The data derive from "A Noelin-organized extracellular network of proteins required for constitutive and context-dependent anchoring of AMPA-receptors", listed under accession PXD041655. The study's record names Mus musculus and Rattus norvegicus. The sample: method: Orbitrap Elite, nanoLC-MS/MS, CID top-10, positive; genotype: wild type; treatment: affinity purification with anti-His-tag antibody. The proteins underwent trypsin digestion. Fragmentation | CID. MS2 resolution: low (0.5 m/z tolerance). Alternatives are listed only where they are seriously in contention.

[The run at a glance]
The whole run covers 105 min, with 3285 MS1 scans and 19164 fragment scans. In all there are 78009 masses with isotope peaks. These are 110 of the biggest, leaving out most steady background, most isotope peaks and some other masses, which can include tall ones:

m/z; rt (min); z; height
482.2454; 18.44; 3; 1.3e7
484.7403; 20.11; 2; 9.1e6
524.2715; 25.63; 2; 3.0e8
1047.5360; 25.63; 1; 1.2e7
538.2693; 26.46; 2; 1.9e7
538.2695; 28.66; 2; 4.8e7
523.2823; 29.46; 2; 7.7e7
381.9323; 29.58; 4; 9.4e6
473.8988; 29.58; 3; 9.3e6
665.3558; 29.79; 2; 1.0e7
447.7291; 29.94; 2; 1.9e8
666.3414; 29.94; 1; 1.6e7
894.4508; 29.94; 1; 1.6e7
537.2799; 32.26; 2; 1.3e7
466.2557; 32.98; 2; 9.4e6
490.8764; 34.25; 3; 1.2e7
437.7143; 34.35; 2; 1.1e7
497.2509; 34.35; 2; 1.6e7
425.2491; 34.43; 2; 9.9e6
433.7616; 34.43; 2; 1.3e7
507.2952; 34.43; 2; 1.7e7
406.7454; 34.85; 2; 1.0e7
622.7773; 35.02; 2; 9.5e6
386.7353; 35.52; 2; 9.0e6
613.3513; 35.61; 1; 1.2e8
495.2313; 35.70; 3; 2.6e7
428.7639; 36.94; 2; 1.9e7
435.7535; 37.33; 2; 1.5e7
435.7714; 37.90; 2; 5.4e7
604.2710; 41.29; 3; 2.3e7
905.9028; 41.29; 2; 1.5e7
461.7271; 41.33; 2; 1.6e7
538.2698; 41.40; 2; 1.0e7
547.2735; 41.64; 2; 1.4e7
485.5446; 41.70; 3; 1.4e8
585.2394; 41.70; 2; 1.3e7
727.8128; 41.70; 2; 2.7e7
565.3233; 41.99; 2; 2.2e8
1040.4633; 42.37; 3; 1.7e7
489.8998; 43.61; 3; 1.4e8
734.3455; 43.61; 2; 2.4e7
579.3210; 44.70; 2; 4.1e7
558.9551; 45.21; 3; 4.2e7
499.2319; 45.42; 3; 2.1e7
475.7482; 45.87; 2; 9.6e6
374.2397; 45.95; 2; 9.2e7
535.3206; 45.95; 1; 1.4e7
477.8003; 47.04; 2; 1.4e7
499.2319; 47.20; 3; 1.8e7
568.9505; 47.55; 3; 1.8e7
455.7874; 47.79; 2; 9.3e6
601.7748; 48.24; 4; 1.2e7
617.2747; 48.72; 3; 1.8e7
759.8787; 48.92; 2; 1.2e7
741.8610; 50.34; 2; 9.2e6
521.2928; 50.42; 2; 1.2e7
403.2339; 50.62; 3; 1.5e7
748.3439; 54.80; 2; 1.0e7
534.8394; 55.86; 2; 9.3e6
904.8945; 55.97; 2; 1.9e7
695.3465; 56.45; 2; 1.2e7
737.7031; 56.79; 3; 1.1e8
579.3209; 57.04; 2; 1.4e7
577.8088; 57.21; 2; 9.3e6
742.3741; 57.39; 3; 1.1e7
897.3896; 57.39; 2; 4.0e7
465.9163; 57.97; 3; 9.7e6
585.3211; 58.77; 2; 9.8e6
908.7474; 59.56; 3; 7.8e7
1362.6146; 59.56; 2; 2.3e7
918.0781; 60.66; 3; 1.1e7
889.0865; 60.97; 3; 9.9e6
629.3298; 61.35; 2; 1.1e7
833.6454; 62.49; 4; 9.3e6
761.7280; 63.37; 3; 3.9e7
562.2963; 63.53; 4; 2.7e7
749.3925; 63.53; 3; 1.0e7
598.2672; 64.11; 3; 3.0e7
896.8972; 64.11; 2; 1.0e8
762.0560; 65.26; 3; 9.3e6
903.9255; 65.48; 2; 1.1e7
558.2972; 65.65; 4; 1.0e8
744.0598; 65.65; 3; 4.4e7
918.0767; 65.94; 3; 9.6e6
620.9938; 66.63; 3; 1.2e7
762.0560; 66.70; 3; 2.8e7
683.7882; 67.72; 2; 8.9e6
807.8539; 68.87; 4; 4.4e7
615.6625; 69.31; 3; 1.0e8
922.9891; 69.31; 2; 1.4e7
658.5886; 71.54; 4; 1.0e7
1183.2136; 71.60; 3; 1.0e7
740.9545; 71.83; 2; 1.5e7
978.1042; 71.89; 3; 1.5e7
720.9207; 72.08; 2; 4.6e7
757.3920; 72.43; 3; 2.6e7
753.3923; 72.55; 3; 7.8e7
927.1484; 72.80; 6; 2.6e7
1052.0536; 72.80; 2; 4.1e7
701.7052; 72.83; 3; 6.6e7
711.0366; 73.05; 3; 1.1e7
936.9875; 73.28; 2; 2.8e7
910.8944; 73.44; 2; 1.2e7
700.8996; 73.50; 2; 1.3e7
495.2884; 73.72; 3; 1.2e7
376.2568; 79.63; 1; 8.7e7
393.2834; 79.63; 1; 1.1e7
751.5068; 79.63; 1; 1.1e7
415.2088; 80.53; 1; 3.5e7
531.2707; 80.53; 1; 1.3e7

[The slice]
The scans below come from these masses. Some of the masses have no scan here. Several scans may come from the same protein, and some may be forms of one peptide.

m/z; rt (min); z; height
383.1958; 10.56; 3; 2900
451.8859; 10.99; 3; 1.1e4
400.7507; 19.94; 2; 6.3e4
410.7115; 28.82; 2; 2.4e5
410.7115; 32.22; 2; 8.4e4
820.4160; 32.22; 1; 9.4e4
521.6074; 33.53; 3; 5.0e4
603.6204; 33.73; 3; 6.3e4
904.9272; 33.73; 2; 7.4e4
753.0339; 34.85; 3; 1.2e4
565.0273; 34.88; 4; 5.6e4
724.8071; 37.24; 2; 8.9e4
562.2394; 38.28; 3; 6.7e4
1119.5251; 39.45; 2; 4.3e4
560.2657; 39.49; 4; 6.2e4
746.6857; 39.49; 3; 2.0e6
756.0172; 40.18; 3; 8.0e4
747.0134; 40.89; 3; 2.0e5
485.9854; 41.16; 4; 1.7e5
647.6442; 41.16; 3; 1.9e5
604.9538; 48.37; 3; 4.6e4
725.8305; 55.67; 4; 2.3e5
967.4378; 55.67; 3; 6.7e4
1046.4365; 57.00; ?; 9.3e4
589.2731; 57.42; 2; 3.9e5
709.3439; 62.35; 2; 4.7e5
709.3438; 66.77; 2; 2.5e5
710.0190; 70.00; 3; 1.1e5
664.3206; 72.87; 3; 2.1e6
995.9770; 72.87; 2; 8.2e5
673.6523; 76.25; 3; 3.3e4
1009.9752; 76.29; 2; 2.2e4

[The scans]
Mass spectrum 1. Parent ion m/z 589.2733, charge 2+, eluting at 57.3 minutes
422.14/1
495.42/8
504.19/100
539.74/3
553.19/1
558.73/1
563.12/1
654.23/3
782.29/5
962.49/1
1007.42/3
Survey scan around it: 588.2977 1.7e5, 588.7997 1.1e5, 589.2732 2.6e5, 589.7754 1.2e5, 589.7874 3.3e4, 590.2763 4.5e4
Candidate sequences:
* (+42.01)-MAAMAVGGAGGSR	weak, 50%
* anything else	weak, 50%
Peaks accounted for:
504.19: y6+

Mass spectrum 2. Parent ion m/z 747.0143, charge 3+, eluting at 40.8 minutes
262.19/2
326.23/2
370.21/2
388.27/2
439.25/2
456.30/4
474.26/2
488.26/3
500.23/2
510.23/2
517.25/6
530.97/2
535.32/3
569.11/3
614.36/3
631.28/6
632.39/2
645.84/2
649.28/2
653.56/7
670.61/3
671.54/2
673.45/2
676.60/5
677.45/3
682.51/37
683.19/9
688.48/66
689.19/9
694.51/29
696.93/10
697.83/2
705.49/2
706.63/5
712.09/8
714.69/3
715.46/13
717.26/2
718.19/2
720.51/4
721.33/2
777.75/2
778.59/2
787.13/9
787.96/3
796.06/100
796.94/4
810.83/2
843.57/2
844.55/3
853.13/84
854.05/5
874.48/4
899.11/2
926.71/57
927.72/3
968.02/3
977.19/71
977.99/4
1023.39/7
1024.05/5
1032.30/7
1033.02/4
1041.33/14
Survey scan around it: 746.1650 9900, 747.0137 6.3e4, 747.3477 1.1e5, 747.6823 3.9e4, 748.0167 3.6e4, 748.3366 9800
Candidate sequences:
* SAQTFNPTSSQN(+0.98)THNLATYR	weak, 60%
* SAQTFNPTSSQ(+0.98)NTHNLATYR	very weak, 25%
* SAQTFNPTSSQNTHN(+0.98)LATYR	very weak, 10%
Same sequence; the site is what is uncertain.
Peaks accounted for (best match):
439.25: y3+
510.23: y4+
874.48: y7+
653.56: y11++
696.93: y12++
796.06: y14++
853.13: y15++
926.71: y16++
977.19: y17++
1041.33: y18++
694.51: y18+++
388.27: b4+
535.32: b5+
649.28: b6+
683.19: b13++
787.13: y14-H2O++
517.25: b5-H2O+
631.28: b6-H2O+
632.39: b6-H2O+ iso1

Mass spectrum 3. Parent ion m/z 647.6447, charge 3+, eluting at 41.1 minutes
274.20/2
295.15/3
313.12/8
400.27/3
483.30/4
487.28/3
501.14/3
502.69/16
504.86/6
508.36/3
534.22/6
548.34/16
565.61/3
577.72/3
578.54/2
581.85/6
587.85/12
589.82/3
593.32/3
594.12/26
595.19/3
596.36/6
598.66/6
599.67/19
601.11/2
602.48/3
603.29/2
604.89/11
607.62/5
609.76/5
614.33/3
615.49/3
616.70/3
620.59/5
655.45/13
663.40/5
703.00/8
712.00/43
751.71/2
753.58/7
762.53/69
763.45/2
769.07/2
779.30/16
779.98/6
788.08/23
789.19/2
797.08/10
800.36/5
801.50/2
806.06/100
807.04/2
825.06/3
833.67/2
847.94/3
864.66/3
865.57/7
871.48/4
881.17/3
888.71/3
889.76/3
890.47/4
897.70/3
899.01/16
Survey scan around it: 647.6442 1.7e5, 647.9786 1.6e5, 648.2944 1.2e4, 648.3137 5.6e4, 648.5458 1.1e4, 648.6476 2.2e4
Candidate sequences:
* GSWSTLTLSHAHEVC(+57.02)QK	very strong, 99%
Peaks accounted for:
534.22: y4+
663.40: y5+
800.36: y6+
871.48: y7+
548.34: y9++
604.89: y10++
655.45: y11++
712.00: y12++
762.53: y13++
806.06: y14++
899.01: y15++
599.67: y15+++
703.00: y12-H2O++
797.08: y14-H2O++
801.50: y6+ iso1

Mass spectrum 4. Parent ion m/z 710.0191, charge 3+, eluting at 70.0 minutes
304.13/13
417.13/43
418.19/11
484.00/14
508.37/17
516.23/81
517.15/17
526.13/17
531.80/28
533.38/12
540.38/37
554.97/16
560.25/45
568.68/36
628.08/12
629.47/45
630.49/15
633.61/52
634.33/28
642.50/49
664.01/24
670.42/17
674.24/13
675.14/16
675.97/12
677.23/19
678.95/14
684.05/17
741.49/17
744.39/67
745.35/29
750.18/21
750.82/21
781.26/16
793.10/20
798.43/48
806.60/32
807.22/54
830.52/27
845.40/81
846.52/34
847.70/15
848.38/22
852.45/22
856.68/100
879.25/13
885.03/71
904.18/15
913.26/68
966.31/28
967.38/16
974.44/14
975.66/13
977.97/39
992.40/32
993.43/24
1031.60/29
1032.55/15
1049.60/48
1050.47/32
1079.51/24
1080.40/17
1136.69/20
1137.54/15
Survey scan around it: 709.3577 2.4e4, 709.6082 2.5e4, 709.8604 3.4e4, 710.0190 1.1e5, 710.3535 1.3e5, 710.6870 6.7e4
Candidate sequences:
* GYHYM(+15.99)LANLGFTDIVLER	very strong, 99%
Peaks accounted for:
304.13: y2+
417.13: y3+
516.23: y4+
629.47: y5+
744.39: y6+
845.40: y7+
992.40: y8+
1049.60: y9+
674.24: y12++
781.26: b6+
966.31: b8+
1079.51: b9+
540.38: b9++
568.68: b10++
642.50: b11++
750.18: b13++
807.22: b14++
856.68: b15++
913.26: b16++
977.97: b17++
974.44: y8-H2O+
741.49: b13-H2O++
418.19: y3+ iso1
517.15: y4+ iso1
630.49: y5+ iso1
745.35: y6+ iso1
846.52: y7+ iso1
967.38: b8+ iso1
993.43: y8+ iso1
1050.47: y9+ iso1
1080.40: b9+ iso1

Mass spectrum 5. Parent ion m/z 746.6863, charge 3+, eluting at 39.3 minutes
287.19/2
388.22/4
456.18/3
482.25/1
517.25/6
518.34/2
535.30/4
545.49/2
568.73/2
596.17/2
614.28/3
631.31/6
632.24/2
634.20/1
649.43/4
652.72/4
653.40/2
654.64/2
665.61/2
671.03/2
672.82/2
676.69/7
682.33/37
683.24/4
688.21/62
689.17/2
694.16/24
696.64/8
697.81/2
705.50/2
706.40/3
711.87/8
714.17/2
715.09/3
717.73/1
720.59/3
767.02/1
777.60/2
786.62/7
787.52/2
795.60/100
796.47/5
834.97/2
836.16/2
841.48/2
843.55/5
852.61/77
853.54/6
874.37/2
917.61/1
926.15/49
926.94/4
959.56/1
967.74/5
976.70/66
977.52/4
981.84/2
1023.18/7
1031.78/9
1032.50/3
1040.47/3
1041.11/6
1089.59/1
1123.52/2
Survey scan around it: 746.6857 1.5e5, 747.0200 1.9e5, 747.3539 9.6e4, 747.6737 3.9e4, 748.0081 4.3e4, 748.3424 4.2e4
Candidate sequences:
* SAQTFNPTSSQNTHNLATYR	very strong, 99%
Peaks accounted for:
696.64: y12++
795.60: y14++
852.61: y15++
926.15: y16++
976.70: y17++
1040.47: y18++
694.16: y18+++
388.22: b4+
535.30: b5+
649.43: b6+
1032.50: b19++
1031.78: y18-H2O++
517.25: b5-H2O+
631.31: b6-H2O+
518.34: b5-H2O+ iso1
632.24: b6-H2O+ iso1

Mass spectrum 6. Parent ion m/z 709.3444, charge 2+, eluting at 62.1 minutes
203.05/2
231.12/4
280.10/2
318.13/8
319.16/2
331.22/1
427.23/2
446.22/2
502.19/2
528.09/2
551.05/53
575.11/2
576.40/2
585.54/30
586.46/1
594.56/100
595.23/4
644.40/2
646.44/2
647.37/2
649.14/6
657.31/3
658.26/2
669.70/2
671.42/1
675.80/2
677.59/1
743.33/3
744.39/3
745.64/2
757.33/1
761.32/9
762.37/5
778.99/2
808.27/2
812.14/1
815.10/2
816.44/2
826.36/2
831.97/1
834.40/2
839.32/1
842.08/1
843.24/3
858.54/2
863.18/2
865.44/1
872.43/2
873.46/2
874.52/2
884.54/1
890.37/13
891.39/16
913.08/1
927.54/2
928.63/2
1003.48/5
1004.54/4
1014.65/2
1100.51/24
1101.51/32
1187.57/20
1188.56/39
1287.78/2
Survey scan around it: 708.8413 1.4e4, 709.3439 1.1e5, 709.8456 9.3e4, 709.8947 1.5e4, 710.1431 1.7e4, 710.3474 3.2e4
Candidate sequences:
* MVSPIES(+27.99)AEDLAK	strong, 90%
Peaks accounted for:
331.22: y3+
761.32: y7+
890.37: y8+
1003.48: y9+
502.19: y9++
1100.51: y10+
551.05: y10++
1187.57: y11+
594.56: y11++
231.12: b2+
318.13: b3+
657.31: b6+
843.24: b8+
743.33: y7-H2O+
872.43: y8-H2O+
585.54: y11-H2O++
203.05: a2+
762.37: y7+ iso1

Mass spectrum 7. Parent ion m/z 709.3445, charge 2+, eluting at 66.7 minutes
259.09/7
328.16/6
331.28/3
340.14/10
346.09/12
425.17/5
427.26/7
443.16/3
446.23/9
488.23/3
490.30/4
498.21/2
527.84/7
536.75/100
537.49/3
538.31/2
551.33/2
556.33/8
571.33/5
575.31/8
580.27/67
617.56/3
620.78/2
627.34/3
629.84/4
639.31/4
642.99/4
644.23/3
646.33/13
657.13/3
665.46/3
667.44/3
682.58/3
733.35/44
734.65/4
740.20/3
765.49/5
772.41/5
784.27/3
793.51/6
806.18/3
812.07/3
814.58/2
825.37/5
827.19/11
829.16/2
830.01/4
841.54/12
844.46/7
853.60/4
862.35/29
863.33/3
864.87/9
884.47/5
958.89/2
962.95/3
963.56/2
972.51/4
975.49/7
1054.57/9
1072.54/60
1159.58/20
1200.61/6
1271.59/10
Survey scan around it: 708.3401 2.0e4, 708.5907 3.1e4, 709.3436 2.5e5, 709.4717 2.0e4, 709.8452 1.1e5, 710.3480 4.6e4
Candidate sequences:
* (+27.99)-MVSPIESAEDLAK	strong, 85%
* anything else	very weak, 15%
Peaks accounted for:
331.28: y3+
446.23: y4+
575.31: y5+
646.33: y6+
733.35: y7+
862.35: y8+
975.49: y9+
488.23: y9++
1072.54: y10+
536.75: y10++
1159.58: y11+
580.27: y11++
629.84: y12++
259.09: b2+
346.09: b3+
443.16: b4+
556.33: b5+
772.41: b7+
972.51: b9+
1200.61: b11+
1271.59: b12+
844.46: y8-H2O+
1054.57: y10-H2O+
328.16: b3-H2O+
425.17: b4-H2O+
825.37: b8-H2O+
863.33: y8+ iso1

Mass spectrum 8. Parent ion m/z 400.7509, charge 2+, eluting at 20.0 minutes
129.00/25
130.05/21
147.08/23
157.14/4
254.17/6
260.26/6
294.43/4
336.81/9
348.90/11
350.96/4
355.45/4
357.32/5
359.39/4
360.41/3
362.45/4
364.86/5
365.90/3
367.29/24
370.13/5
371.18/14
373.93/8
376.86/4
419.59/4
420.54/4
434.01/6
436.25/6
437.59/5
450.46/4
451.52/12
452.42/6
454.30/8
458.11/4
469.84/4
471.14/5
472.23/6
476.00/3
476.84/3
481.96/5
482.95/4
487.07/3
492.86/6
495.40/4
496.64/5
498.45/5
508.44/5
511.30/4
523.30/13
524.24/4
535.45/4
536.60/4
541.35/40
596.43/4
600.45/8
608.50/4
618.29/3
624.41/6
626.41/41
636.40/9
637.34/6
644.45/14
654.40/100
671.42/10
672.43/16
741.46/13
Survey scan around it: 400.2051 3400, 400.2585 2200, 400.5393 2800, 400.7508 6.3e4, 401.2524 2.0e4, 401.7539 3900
Candidate sequences:
* RPLSSLK	very strong, 99%
Peaks accounted for:
147.08: y1+
260.26: y2+
644.45: y6+
254.17: b2+
367.29: b3+
454.30: b4+
541.35: b5+
654.40: b6+
436.25: b4-H2O+
523.30: b5-H2O+
636.40: b6-H2O+
129.00: a1+ or y1-H2O+
626.41: a6+ or y6-H2O+

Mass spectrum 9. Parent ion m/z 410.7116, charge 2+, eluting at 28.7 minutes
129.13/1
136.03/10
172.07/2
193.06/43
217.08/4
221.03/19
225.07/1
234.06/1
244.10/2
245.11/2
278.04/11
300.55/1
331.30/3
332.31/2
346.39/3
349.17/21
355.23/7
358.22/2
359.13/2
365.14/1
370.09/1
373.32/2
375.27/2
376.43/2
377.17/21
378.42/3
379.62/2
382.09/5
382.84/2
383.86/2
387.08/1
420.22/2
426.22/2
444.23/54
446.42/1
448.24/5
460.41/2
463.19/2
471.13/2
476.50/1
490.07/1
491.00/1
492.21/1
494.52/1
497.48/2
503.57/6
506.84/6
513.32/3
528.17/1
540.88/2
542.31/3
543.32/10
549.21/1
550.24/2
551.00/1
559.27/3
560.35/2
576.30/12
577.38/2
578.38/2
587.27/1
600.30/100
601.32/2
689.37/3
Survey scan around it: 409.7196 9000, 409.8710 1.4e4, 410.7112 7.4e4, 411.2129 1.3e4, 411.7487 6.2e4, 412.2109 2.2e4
Candidate sequences:
* GYGVAT(+27.99)PK	strong, 90%
Peaks accounted for:
244.10: y2+
444.23: y4+
543.32: y5+
600.30: y6+
221.03: b2+
278.04: b3+
377.17: b4+
448.24: b5+
355.23: y3-H2O+
559.27: b6-H2O+
193.06: a2+
349.17: a4+
420.22: a5+
136.03: Y immonium
601.32: y6+ iso1

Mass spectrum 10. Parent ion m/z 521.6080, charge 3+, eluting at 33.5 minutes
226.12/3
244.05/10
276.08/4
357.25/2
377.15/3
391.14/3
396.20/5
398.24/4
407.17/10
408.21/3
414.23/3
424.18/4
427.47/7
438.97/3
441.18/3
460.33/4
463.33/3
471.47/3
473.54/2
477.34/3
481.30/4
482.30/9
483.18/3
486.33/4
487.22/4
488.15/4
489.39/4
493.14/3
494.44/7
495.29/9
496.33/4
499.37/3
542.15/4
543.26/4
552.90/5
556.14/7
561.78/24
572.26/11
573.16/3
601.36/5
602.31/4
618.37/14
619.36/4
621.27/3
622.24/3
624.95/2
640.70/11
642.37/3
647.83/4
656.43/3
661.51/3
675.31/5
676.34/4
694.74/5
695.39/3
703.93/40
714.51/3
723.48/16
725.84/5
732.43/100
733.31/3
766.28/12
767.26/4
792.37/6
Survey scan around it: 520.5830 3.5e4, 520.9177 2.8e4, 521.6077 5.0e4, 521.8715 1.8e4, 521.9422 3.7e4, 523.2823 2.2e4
Candidate sequences:
* VGGNLDSKGYGVATPK	very strong, 99%
Peaks accounted for:
244.05: y2+
572.26: y6+
792.37: y8+
561.78: y11++
618.37: y12++
703.93: y14++
732.43: y15++
441.18: b5+
556.14: b6+
495.29: y10-H2O++
723.48: y15-H2O++
573.16: y6+ iso1

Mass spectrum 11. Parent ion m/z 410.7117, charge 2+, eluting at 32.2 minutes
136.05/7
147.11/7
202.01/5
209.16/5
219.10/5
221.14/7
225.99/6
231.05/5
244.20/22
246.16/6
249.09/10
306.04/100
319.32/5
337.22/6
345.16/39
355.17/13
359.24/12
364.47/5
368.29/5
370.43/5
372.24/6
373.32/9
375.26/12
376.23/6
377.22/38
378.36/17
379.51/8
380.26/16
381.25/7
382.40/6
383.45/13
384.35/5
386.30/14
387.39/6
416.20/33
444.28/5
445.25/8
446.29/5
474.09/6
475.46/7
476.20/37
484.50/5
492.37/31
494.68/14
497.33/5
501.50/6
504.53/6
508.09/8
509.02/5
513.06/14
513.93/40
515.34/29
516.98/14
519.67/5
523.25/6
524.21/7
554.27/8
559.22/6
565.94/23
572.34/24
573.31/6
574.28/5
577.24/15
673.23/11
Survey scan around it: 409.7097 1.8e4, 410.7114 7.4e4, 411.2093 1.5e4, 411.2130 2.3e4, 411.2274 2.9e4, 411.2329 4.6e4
Candidate sequences:
* (+27.99)-GYGVATPK	strong, 90%
Peaks accounted for:
147.11: y1+
244.20: y2+
345.16: y3+
416.20: y4+
515.34: y5+
572.34: y6+
249.09: b2+
306.04: b3+
476.20: b5+
577.24: b6+
497.33: y5-H2O+
554.27: y6-H2O+
231.05: b2-H2O+
559.22: b6-H2O+
221.14: a2+
136.05: Y immonium
573.31: y6+ iso1

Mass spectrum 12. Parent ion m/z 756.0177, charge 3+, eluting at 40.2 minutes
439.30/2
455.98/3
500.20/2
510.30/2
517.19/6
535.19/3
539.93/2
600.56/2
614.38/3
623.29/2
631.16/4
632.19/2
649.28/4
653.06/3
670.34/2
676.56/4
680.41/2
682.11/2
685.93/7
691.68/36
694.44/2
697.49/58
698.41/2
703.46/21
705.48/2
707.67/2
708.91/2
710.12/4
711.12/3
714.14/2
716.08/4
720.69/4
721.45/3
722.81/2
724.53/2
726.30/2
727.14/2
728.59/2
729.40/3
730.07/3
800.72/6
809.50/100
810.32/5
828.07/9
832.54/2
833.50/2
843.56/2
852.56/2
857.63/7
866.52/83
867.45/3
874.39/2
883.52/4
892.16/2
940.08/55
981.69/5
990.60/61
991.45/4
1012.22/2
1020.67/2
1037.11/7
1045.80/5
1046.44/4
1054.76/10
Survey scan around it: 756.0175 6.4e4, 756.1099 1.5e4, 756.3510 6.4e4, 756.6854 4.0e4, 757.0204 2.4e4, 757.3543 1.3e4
Candidate sequences:
* SAQTFNPTS(+27.99)SQNTHNLATYR	weak, 45%
* SAQTFNPTSS(+27.99)QNTHNLATYR	very weak, 20%
* SAQTFNPT(+27.99)SSQNTHNLATYR	very weak, 10%
* SAQTFNPTSSQNT(+27.99)HNLATYR	very weak, 10%
Same sequence; the site is what is uncertain.
Peaks accounted for (best match):
439.30: y3+
510.30: y4+
623.29: y5+
653.06: y11++
809.50: y14++
866.52: y15++
940.08: y16++
990.60: y17++
1054.76: y18++
703.46: y18+++
535.19: b5+
649.28: b6+

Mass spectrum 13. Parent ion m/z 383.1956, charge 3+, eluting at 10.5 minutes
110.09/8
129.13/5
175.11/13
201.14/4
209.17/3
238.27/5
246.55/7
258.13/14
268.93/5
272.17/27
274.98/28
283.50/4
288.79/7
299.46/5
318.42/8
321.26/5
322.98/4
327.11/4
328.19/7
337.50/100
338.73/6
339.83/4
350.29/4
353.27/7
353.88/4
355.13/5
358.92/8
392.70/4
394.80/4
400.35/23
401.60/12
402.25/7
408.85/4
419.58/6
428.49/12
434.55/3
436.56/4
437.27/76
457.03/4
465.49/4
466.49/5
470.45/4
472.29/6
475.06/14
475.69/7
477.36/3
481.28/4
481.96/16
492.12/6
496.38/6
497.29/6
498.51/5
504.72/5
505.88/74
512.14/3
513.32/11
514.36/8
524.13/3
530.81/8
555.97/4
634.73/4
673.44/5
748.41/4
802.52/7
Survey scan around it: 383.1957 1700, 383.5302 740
Candidate sequences:
* HHAEC(+57.02)LKPR	very strong, 99%
Peaks accounted for:
175.11: y1+
272.17: y2+
400.35: y3+
513.32: y4+
673.44: y5+
337.50: y5++
802.52: y6+
401.60: y6++
437.27: y7++
505.88: y8++
274.98: b2+
475.06: b4+
318.42: b5++
748.41: b6+
428.49: y7-H2O++

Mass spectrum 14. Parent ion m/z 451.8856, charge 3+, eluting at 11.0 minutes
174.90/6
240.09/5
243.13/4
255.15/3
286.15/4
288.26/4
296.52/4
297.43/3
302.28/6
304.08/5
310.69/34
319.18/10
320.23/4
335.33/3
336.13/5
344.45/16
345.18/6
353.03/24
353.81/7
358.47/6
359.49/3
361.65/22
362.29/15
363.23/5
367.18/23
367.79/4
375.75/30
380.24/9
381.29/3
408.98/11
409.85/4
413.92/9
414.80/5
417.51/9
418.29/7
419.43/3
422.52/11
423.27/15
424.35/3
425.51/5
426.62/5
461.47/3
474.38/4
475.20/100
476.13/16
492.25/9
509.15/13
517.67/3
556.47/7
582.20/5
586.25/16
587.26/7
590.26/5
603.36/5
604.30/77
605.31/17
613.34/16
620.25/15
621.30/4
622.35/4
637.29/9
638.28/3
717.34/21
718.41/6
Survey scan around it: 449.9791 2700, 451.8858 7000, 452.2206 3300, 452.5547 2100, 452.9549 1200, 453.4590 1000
Candidate sequences:
* KNHEQLEGNER	very strong, 99%
Peaks accounted for:
304.08: y2+
475.20: y4+
604.30: y5+
717.34: y6+
423.27: y7++
613.34: y10++
243.13: b2+
380.24: b3+
509.15: b4+
637.29: b5+
319.18: b5++
375.75: b6++
590.26: b10++
286.15: y2-H2O+
586.25: y5-H2O+
492.25: b4-NH3+
620.25: b5-NH3+
367.18: b6-NH3++ or b6-H2O++
381.29: b3+ iso1
476.13: y4+ iso1
605.31: y5+ iso1
621.30: b5-NH3+ iso1
638.28: b5+ iso1
718.41: y6+ iso1

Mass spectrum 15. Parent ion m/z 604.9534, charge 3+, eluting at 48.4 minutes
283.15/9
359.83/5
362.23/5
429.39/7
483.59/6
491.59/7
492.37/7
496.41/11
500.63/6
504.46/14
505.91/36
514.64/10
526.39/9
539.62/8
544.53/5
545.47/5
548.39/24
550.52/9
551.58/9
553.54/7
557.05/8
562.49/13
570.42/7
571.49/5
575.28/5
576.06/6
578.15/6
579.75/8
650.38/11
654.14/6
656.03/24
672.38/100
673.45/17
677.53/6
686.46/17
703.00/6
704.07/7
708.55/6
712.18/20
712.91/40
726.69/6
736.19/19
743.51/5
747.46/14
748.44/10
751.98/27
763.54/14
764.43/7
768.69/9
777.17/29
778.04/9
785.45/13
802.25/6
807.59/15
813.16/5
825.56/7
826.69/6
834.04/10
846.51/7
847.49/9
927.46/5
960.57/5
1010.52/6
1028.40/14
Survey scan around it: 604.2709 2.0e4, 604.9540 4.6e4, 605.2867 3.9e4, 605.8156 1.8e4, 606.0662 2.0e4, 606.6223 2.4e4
Candidate sequences:
* YFMHAYNTISGHMLK	very strong, 99%
Peaks accounted for:
672.38: y6+
785.45: y7+
686.46: y12++
751.98: y13++
650.38: b5+
927.46: b7+
1028.40: b8+
514.64: b8++
712.18: b12++
834.04: b14++
505.91: b8-H2O++
562.49: b9-H2O++
283.15: a2+
673.45: y6+ iso1

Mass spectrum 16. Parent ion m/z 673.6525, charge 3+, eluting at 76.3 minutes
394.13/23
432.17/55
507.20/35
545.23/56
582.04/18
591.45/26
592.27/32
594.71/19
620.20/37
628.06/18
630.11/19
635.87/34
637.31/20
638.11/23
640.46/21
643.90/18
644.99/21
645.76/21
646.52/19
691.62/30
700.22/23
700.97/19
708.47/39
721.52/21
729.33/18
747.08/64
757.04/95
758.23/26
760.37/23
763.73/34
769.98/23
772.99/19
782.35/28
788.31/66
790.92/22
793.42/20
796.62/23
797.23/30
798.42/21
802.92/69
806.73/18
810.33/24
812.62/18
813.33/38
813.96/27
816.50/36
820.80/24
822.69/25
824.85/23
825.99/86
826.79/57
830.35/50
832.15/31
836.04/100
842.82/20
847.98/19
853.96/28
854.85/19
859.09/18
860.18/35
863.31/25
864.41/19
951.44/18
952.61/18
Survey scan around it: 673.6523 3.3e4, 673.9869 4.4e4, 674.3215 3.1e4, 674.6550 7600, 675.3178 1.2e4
Candidate sequences:
* (+27.99)-FAFLLESTMNEYIEQR	strong, 85%
* anything else	very weak, 15%
Peaks accounted for:
432.17: y3+
545.23: y4+
708.47: y5+
951.44: y7+
635.87: y10++
700.22: y11++
757.04: y12++
813.33: y13++
394.13: b3+
507.20: b4+
620.20: b5+
859.09: b14++
592.27: y9++ or b10++

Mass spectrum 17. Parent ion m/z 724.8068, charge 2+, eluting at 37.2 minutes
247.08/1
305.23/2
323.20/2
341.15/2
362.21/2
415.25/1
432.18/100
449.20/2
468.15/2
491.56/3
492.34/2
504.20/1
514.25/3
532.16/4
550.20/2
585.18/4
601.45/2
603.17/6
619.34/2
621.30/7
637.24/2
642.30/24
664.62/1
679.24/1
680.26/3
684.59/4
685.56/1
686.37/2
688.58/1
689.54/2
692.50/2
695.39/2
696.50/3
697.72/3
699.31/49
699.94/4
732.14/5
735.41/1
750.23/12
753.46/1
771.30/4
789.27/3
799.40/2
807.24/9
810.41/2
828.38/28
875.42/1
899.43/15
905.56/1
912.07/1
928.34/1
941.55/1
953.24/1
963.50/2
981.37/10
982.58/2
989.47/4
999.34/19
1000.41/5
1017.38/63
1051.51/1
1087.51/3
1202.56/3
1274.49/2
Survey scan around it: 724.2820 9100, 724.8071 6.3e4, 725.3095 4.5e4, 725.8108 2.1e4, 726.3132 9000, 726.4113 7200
Candidate sequences:
* DMDSTAEGPIPC(+57.02)R	very strong, 99%
Peaks accounted for:
432.18: y3+
642.30: y5+
699.31: y6+
828.38: y7+
899.43: y8+
1087.51: y10+
1202.56: y11+
362.21: b3+
621.30: b6+
750.23: b7+
807.24: b8+
1017.38: b10+
1274.49: b12+
810.41: y7-H2O+
532.16: b5-H2O+
603.17: b6-H2O+
732.14: b7-H2O+
789.27: b8-H2O+
999.34: b10-H2O+
989.47: a10+

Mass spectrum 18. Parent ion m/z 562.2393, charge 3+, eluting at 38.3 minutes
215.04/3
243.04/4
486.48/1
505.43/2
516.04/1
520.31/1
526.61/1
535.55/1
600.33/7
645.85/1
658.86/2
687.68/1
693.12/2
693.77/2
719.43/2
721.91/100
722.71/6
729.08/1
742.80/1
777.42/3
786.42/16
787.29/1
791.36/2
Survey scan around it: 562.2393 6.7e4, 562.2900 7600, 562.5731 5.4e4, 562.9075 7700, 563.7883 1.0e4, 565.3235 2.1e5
Candidate sequences:
* LEGWC(+57.02)C(+57.02)QMDKETK	very strong, 99%
Peaks accounted for:
505.43: y4+
600.33: y9++
693.12: y10++
721.91: y11++
786.42: y12++
243.04: b2+
719.43: b11++
777.42: y12-H2O++
215.04: a2+

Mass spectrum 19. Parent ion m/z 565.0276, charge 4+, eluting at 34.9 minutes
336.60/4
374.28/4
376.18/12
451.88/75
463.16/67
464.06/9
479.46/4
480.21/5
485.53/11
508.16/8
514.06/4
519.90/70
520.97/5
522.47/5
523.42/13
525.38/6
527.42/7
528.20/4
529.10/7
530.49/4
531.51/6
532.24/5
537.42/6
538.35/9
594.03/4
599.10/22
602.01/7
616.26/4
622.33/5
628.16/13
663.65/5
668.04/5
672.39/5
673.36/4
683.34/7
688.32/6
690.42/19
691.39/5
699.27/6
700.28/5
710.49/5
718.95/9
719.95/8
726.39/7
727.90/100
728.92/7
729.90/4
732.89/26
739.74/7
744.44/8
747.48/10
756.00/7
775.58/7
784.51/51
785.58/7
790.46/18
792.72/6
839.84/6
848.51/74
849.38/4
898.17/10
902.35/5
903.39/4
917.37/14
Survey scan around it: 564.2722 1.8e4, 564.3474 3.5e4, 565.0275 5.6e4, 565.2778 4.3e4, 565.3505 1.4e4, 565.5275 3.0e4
Candidate sequences:
* GKTEEAMLNQHSQLQVSSNR	very strong, 99%
Peaks accounted for:
376.18: y3+
463.16: y4+
690.42: y6+
756.00: y13++
616.26: b6+
727.90: b13++
784.51: b14++
523.42: b14+++
848.51: b15++
898.17: b16++
628.16: b17+++
672.39: y6-H2O+
718.95: b13-H2O++
599.10: b16+++ or b6-NH3+
464.06: y4+ iso1
691.39: y6+ iso1

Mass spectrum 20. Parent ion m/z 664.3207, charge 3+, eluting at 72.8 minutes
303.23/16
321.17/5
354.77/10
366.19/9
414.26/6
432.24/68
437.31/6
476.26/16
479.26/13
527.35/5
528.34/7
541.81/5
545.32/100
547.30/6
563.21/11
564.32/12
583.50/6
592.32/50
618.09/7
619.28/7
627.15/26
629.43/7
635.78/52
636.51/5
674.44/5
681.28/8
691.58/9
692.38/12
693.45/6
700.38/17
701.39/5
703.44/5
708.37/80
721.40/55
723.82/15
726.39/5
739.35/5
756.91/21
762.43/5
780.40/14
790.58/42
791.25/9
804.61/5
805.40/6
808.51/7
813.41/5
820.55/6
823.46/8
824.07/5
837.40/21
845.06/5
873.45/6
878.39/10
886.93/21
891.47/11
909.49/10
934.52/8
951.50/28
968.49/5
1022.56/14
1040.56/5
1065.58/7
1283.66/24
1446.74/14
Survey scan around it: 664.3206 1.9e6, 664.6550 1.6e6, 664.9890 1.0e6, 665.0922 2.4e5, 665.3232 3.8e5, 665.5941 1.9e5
Compared with scan 16, the neutral mass is about 28.00 Da lighter. Recurring here: that scan's y3+, y4+, y5+, y7+, y10++, y11++, y12++ and y13++. Shifted by that mass, divided by the ion's charge: that scan's b3+ to 366.19, b4+ to 479.26, b14++ to 845.06.
Candidate sequences:
* FAFLLESTMNEYIEQR	very strong, 99%
Peaks accounted for:
303.23: y2+
432.24: y3+
545.32: y4+
708.37: y5+
354.77: y5++
837.40: y6+
951.50: y7+
476.26: y7++
541.81: y8++
635.78: y10++
700.38: y11++
756.91: y12++
813.41: y13++
886.93: y14++
366.19: b3+
479.26: b4+
721.40: b6+
808.51: b7+
909.49: b8+
1040.56: b9+
1283.66: b11+
1446.74: b12+
723.82: b12++
845.06: b14++
414.26: y3-H2O+
527.35: y4-H2O+
528.34: y4-NH3+
934.52: y7-NH3+
1065.58: y8-NH3+
703.44: b6-H2O+
891.47: b8-H2O+
1022.56: b9-H2O+
564.32: a5+
592.32: b5+ or y9++
780.40: b13++ or a7+
878.39: y14-NH3++ or y14-H2O++

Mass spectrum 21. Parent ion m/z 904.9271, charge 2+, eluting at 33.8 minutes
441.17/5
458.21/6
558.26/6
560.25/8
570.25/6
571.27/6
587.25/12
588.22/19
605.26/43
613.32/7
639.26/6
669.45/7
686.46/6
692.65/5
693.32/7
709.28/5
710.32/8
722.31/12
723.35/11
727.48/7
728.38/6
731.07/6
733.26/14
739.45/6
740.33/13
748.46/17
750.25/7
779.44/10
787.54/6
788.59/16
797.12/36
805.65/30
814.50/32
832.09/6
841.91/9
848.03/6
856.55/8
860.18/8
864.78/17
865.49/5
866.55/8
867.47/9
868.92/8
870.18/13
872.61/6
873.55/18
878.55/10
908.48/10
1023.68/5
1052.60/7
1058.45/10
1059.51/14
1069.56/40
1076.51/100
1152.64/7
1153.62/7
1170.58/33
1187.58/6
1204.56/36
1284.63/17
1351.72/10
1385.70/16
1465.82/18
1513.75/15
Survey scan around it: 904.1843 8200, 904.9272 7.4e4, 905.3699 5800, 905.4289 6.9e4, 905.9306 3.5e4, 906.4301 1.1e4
Candidate sequences:
* NTQNFKPAPATNTQNY	very strong, 99%
Peaks accounted for:
639.26: y5+
740.33: y6+
908.48: y8+
1076.51: y10+
1204.56: y11+
1351.72: y12+
1465.82: y13+
797.12: y14++
848.03: y15++
458.21: b4+
605.26: b5+
1069.56: b10+
1170.58: b11+
1284.63: b12+
1385.70: b13+
693.32: b13++
1513.75: b14+
814.50: b15++
722.31: y6-H2O+
1058.45: y10-H2O+
1059.51: y10-NH3+
1187.58: y11-NH3+
788.59: y14-H2O++
441.17: b4-NH3+
587.25: b5-H2O+
588.22: b5-NH3+
1052.60: b10-NH3+
1152.64: b11-H2O+
1153.62: b11-NH3+
733.26: b6+ or y13++

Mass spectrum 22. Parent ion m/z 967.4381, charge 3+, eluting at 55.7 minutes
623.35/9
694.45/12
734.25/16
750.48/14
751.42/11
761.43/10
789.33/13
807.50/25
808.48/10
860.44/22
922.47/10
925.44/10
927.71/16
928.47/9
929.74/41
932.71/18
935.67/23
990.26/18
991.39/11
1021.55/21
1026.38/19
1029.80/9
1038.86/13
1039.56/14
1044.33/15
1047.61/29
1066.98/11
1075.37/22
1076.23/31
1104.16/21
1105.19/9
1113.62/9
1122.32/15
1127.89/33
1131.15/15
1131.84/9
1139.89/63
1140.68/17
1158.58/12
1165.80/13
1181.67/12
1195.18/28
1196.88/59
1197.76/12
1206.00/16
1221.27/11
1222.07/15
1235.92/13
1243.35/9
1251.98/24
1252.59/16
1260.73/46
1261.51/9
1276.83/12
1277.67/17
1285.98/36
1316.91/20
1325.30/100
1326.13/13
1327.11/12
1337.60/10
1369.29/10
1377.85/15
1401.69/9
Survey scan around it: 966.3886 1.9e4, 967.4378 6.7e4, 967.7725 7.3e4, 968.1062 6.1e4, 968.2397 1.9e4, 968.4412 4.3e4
Candidate sequences:
* NHEQLEGNERYEGYC(+57.02)VDLAYEIAK	very strong, 99%
Peaks accounted for:
623.35: y5+
694.45: y6+
807.50: y7+
1021.55: y9+
1181.67: y10+
1401.69: y12+
925.44: y15++
1196.88: y20++
1260.73: y21++
1325.30: y22++
929.74: y23+++
750.48: b12++
860.44: b14++
1104.16: b18++
1221.27: b20++
1285.98: b21++
1377.85: b23++
922.47: y8+ or b8+
990.26: y16++ or b16++
1139.89: y19++ or b19++

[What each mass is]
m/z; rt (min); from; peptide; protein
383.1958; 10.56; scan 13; HHAEC(+57.02)LKPR; Prickle2
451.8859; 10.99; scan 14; KNHEQLEGNER; Gria3
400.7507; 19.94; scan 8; RPLSSLK; Prickle2
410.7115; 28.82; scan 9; GYGVAT(+27.99)PK; Gria3 (or a close relative)
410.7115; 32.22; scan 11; (+27.99)-GYGVATPK; Gria3 (or a close relative)
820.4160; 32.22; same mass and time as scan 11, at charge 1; (+27.99)-GYGVATPK; Gria3 (or a close relative)
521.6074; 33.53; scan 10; VGGNLDSKGYGVATPK; Gria3 (or a close relative)
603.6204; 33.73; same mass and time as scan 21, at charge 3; NTQNFKPAPATNTQNY; Gria3
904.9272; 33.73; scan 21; NTQNFKPAPATNTQNY; Gria3
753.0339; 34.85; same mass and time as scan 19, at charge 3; GKTEEAMLNQHSQLQVSSNR; Prickle2
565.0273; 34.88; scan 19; GKTEEAMLNQHSQLQVSSNR; Prickle2
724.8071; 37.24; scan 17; DMDSTAEGPIPC(+57.02)R; Dlgap4
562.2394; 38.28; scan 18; LEGWC(+57.02)C(+57.02)QMDKETK; Dlgap4
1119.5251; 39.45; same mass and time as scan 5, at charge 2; SAQTFNPTSSQNTHNLATYR; Gria4
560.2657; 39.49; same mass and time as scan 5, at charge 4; SAQTFNPTSSQNTHNLATYR; Gria4
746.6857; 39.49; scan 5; SAQTFNPTSSQNTHNLATYR; Gria4
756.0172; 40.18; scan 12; SAQTFNPTS(+27.99)SQNTHNLATYR (site uncertain); Gria4
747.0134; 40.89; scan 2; SAQTFNPTSSQN(+0.98)THNLATYR (site uncertain); Gria4
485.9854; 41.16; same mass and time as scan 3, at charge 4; GSWSTLTLSHAHEVC(+57.02)QK; Dlgap4
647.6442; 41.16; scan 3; GSWSTLTLSHAHEVC(+57.02)QK; Dlgap4
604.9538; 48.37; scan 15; YFMHAYNTISGHMLK; Dlgap4
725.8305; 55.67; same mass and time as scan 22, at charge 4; NHEQLEGNERYEGYC(+57.02)VDLAYEIAK; Gria3
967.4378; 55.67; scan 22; NHEQLEGNERYEGYC(+57.02)VDLAYEIAK; Gria3
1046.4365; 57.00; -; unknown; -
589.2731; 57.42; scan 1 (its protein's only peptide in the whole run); (+42.01)-MAAMAVGGAGGSR (uncertain); Prmt5, if the peptide is right (rests on one peptide)
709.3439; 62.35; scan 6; MVSPIES(+27.99)AEDLAK; Gria3 (or a close relative)
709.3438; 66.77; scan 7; (+27.99)-MVSPIESAEDLAK; Gria3 (or a close relative)
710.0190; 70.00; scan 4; GYHYM(+15.99)LANLGFTDIVLER; Gria3
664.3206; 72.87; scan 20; FAFLLESTMNEYIEQR; Gria3 (or a close relative)
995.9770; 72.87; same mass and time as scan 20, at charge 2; FAFLLESTMNEYIEQR; Gria3 (or a close relative)
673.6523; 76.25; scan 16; (+27.99)-FAFLLESTMNEYIEQR; Gria3 (or a close relative)
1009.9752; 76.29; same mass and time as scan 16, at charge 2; (+27.99)-FAFLLESTMNEYIEQR; Gria3 (or a close relative)

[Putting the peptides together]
- Scans 3, 15, 17 and 18: 4 peptides of Disks large-associated protein 4 (Dlgap4, B1AZP2). These scans cover residues 240-254, 291-307, 349-361 and 818-830 of its 992 residues.
- Scans 4, 6, 7, 9, 10, 11, 14, 16, 20, 21 and 22: 8 peptides of Glutamate receptor 3 (Gria3, Q9Z2W9). These scans cover residues 236-253, 434-458, 655-667, 726-741, 749-764 and 856-871 of its 888 residues. 4 of the peptides could also come from a close relative.
- Scans 8, 13 and 19: 3 peptides of Prickle-like protein 2 (Prickle2, Q80Y24). These scans cover residues 186-194, 345-364 and 523-529 of its 845 residues.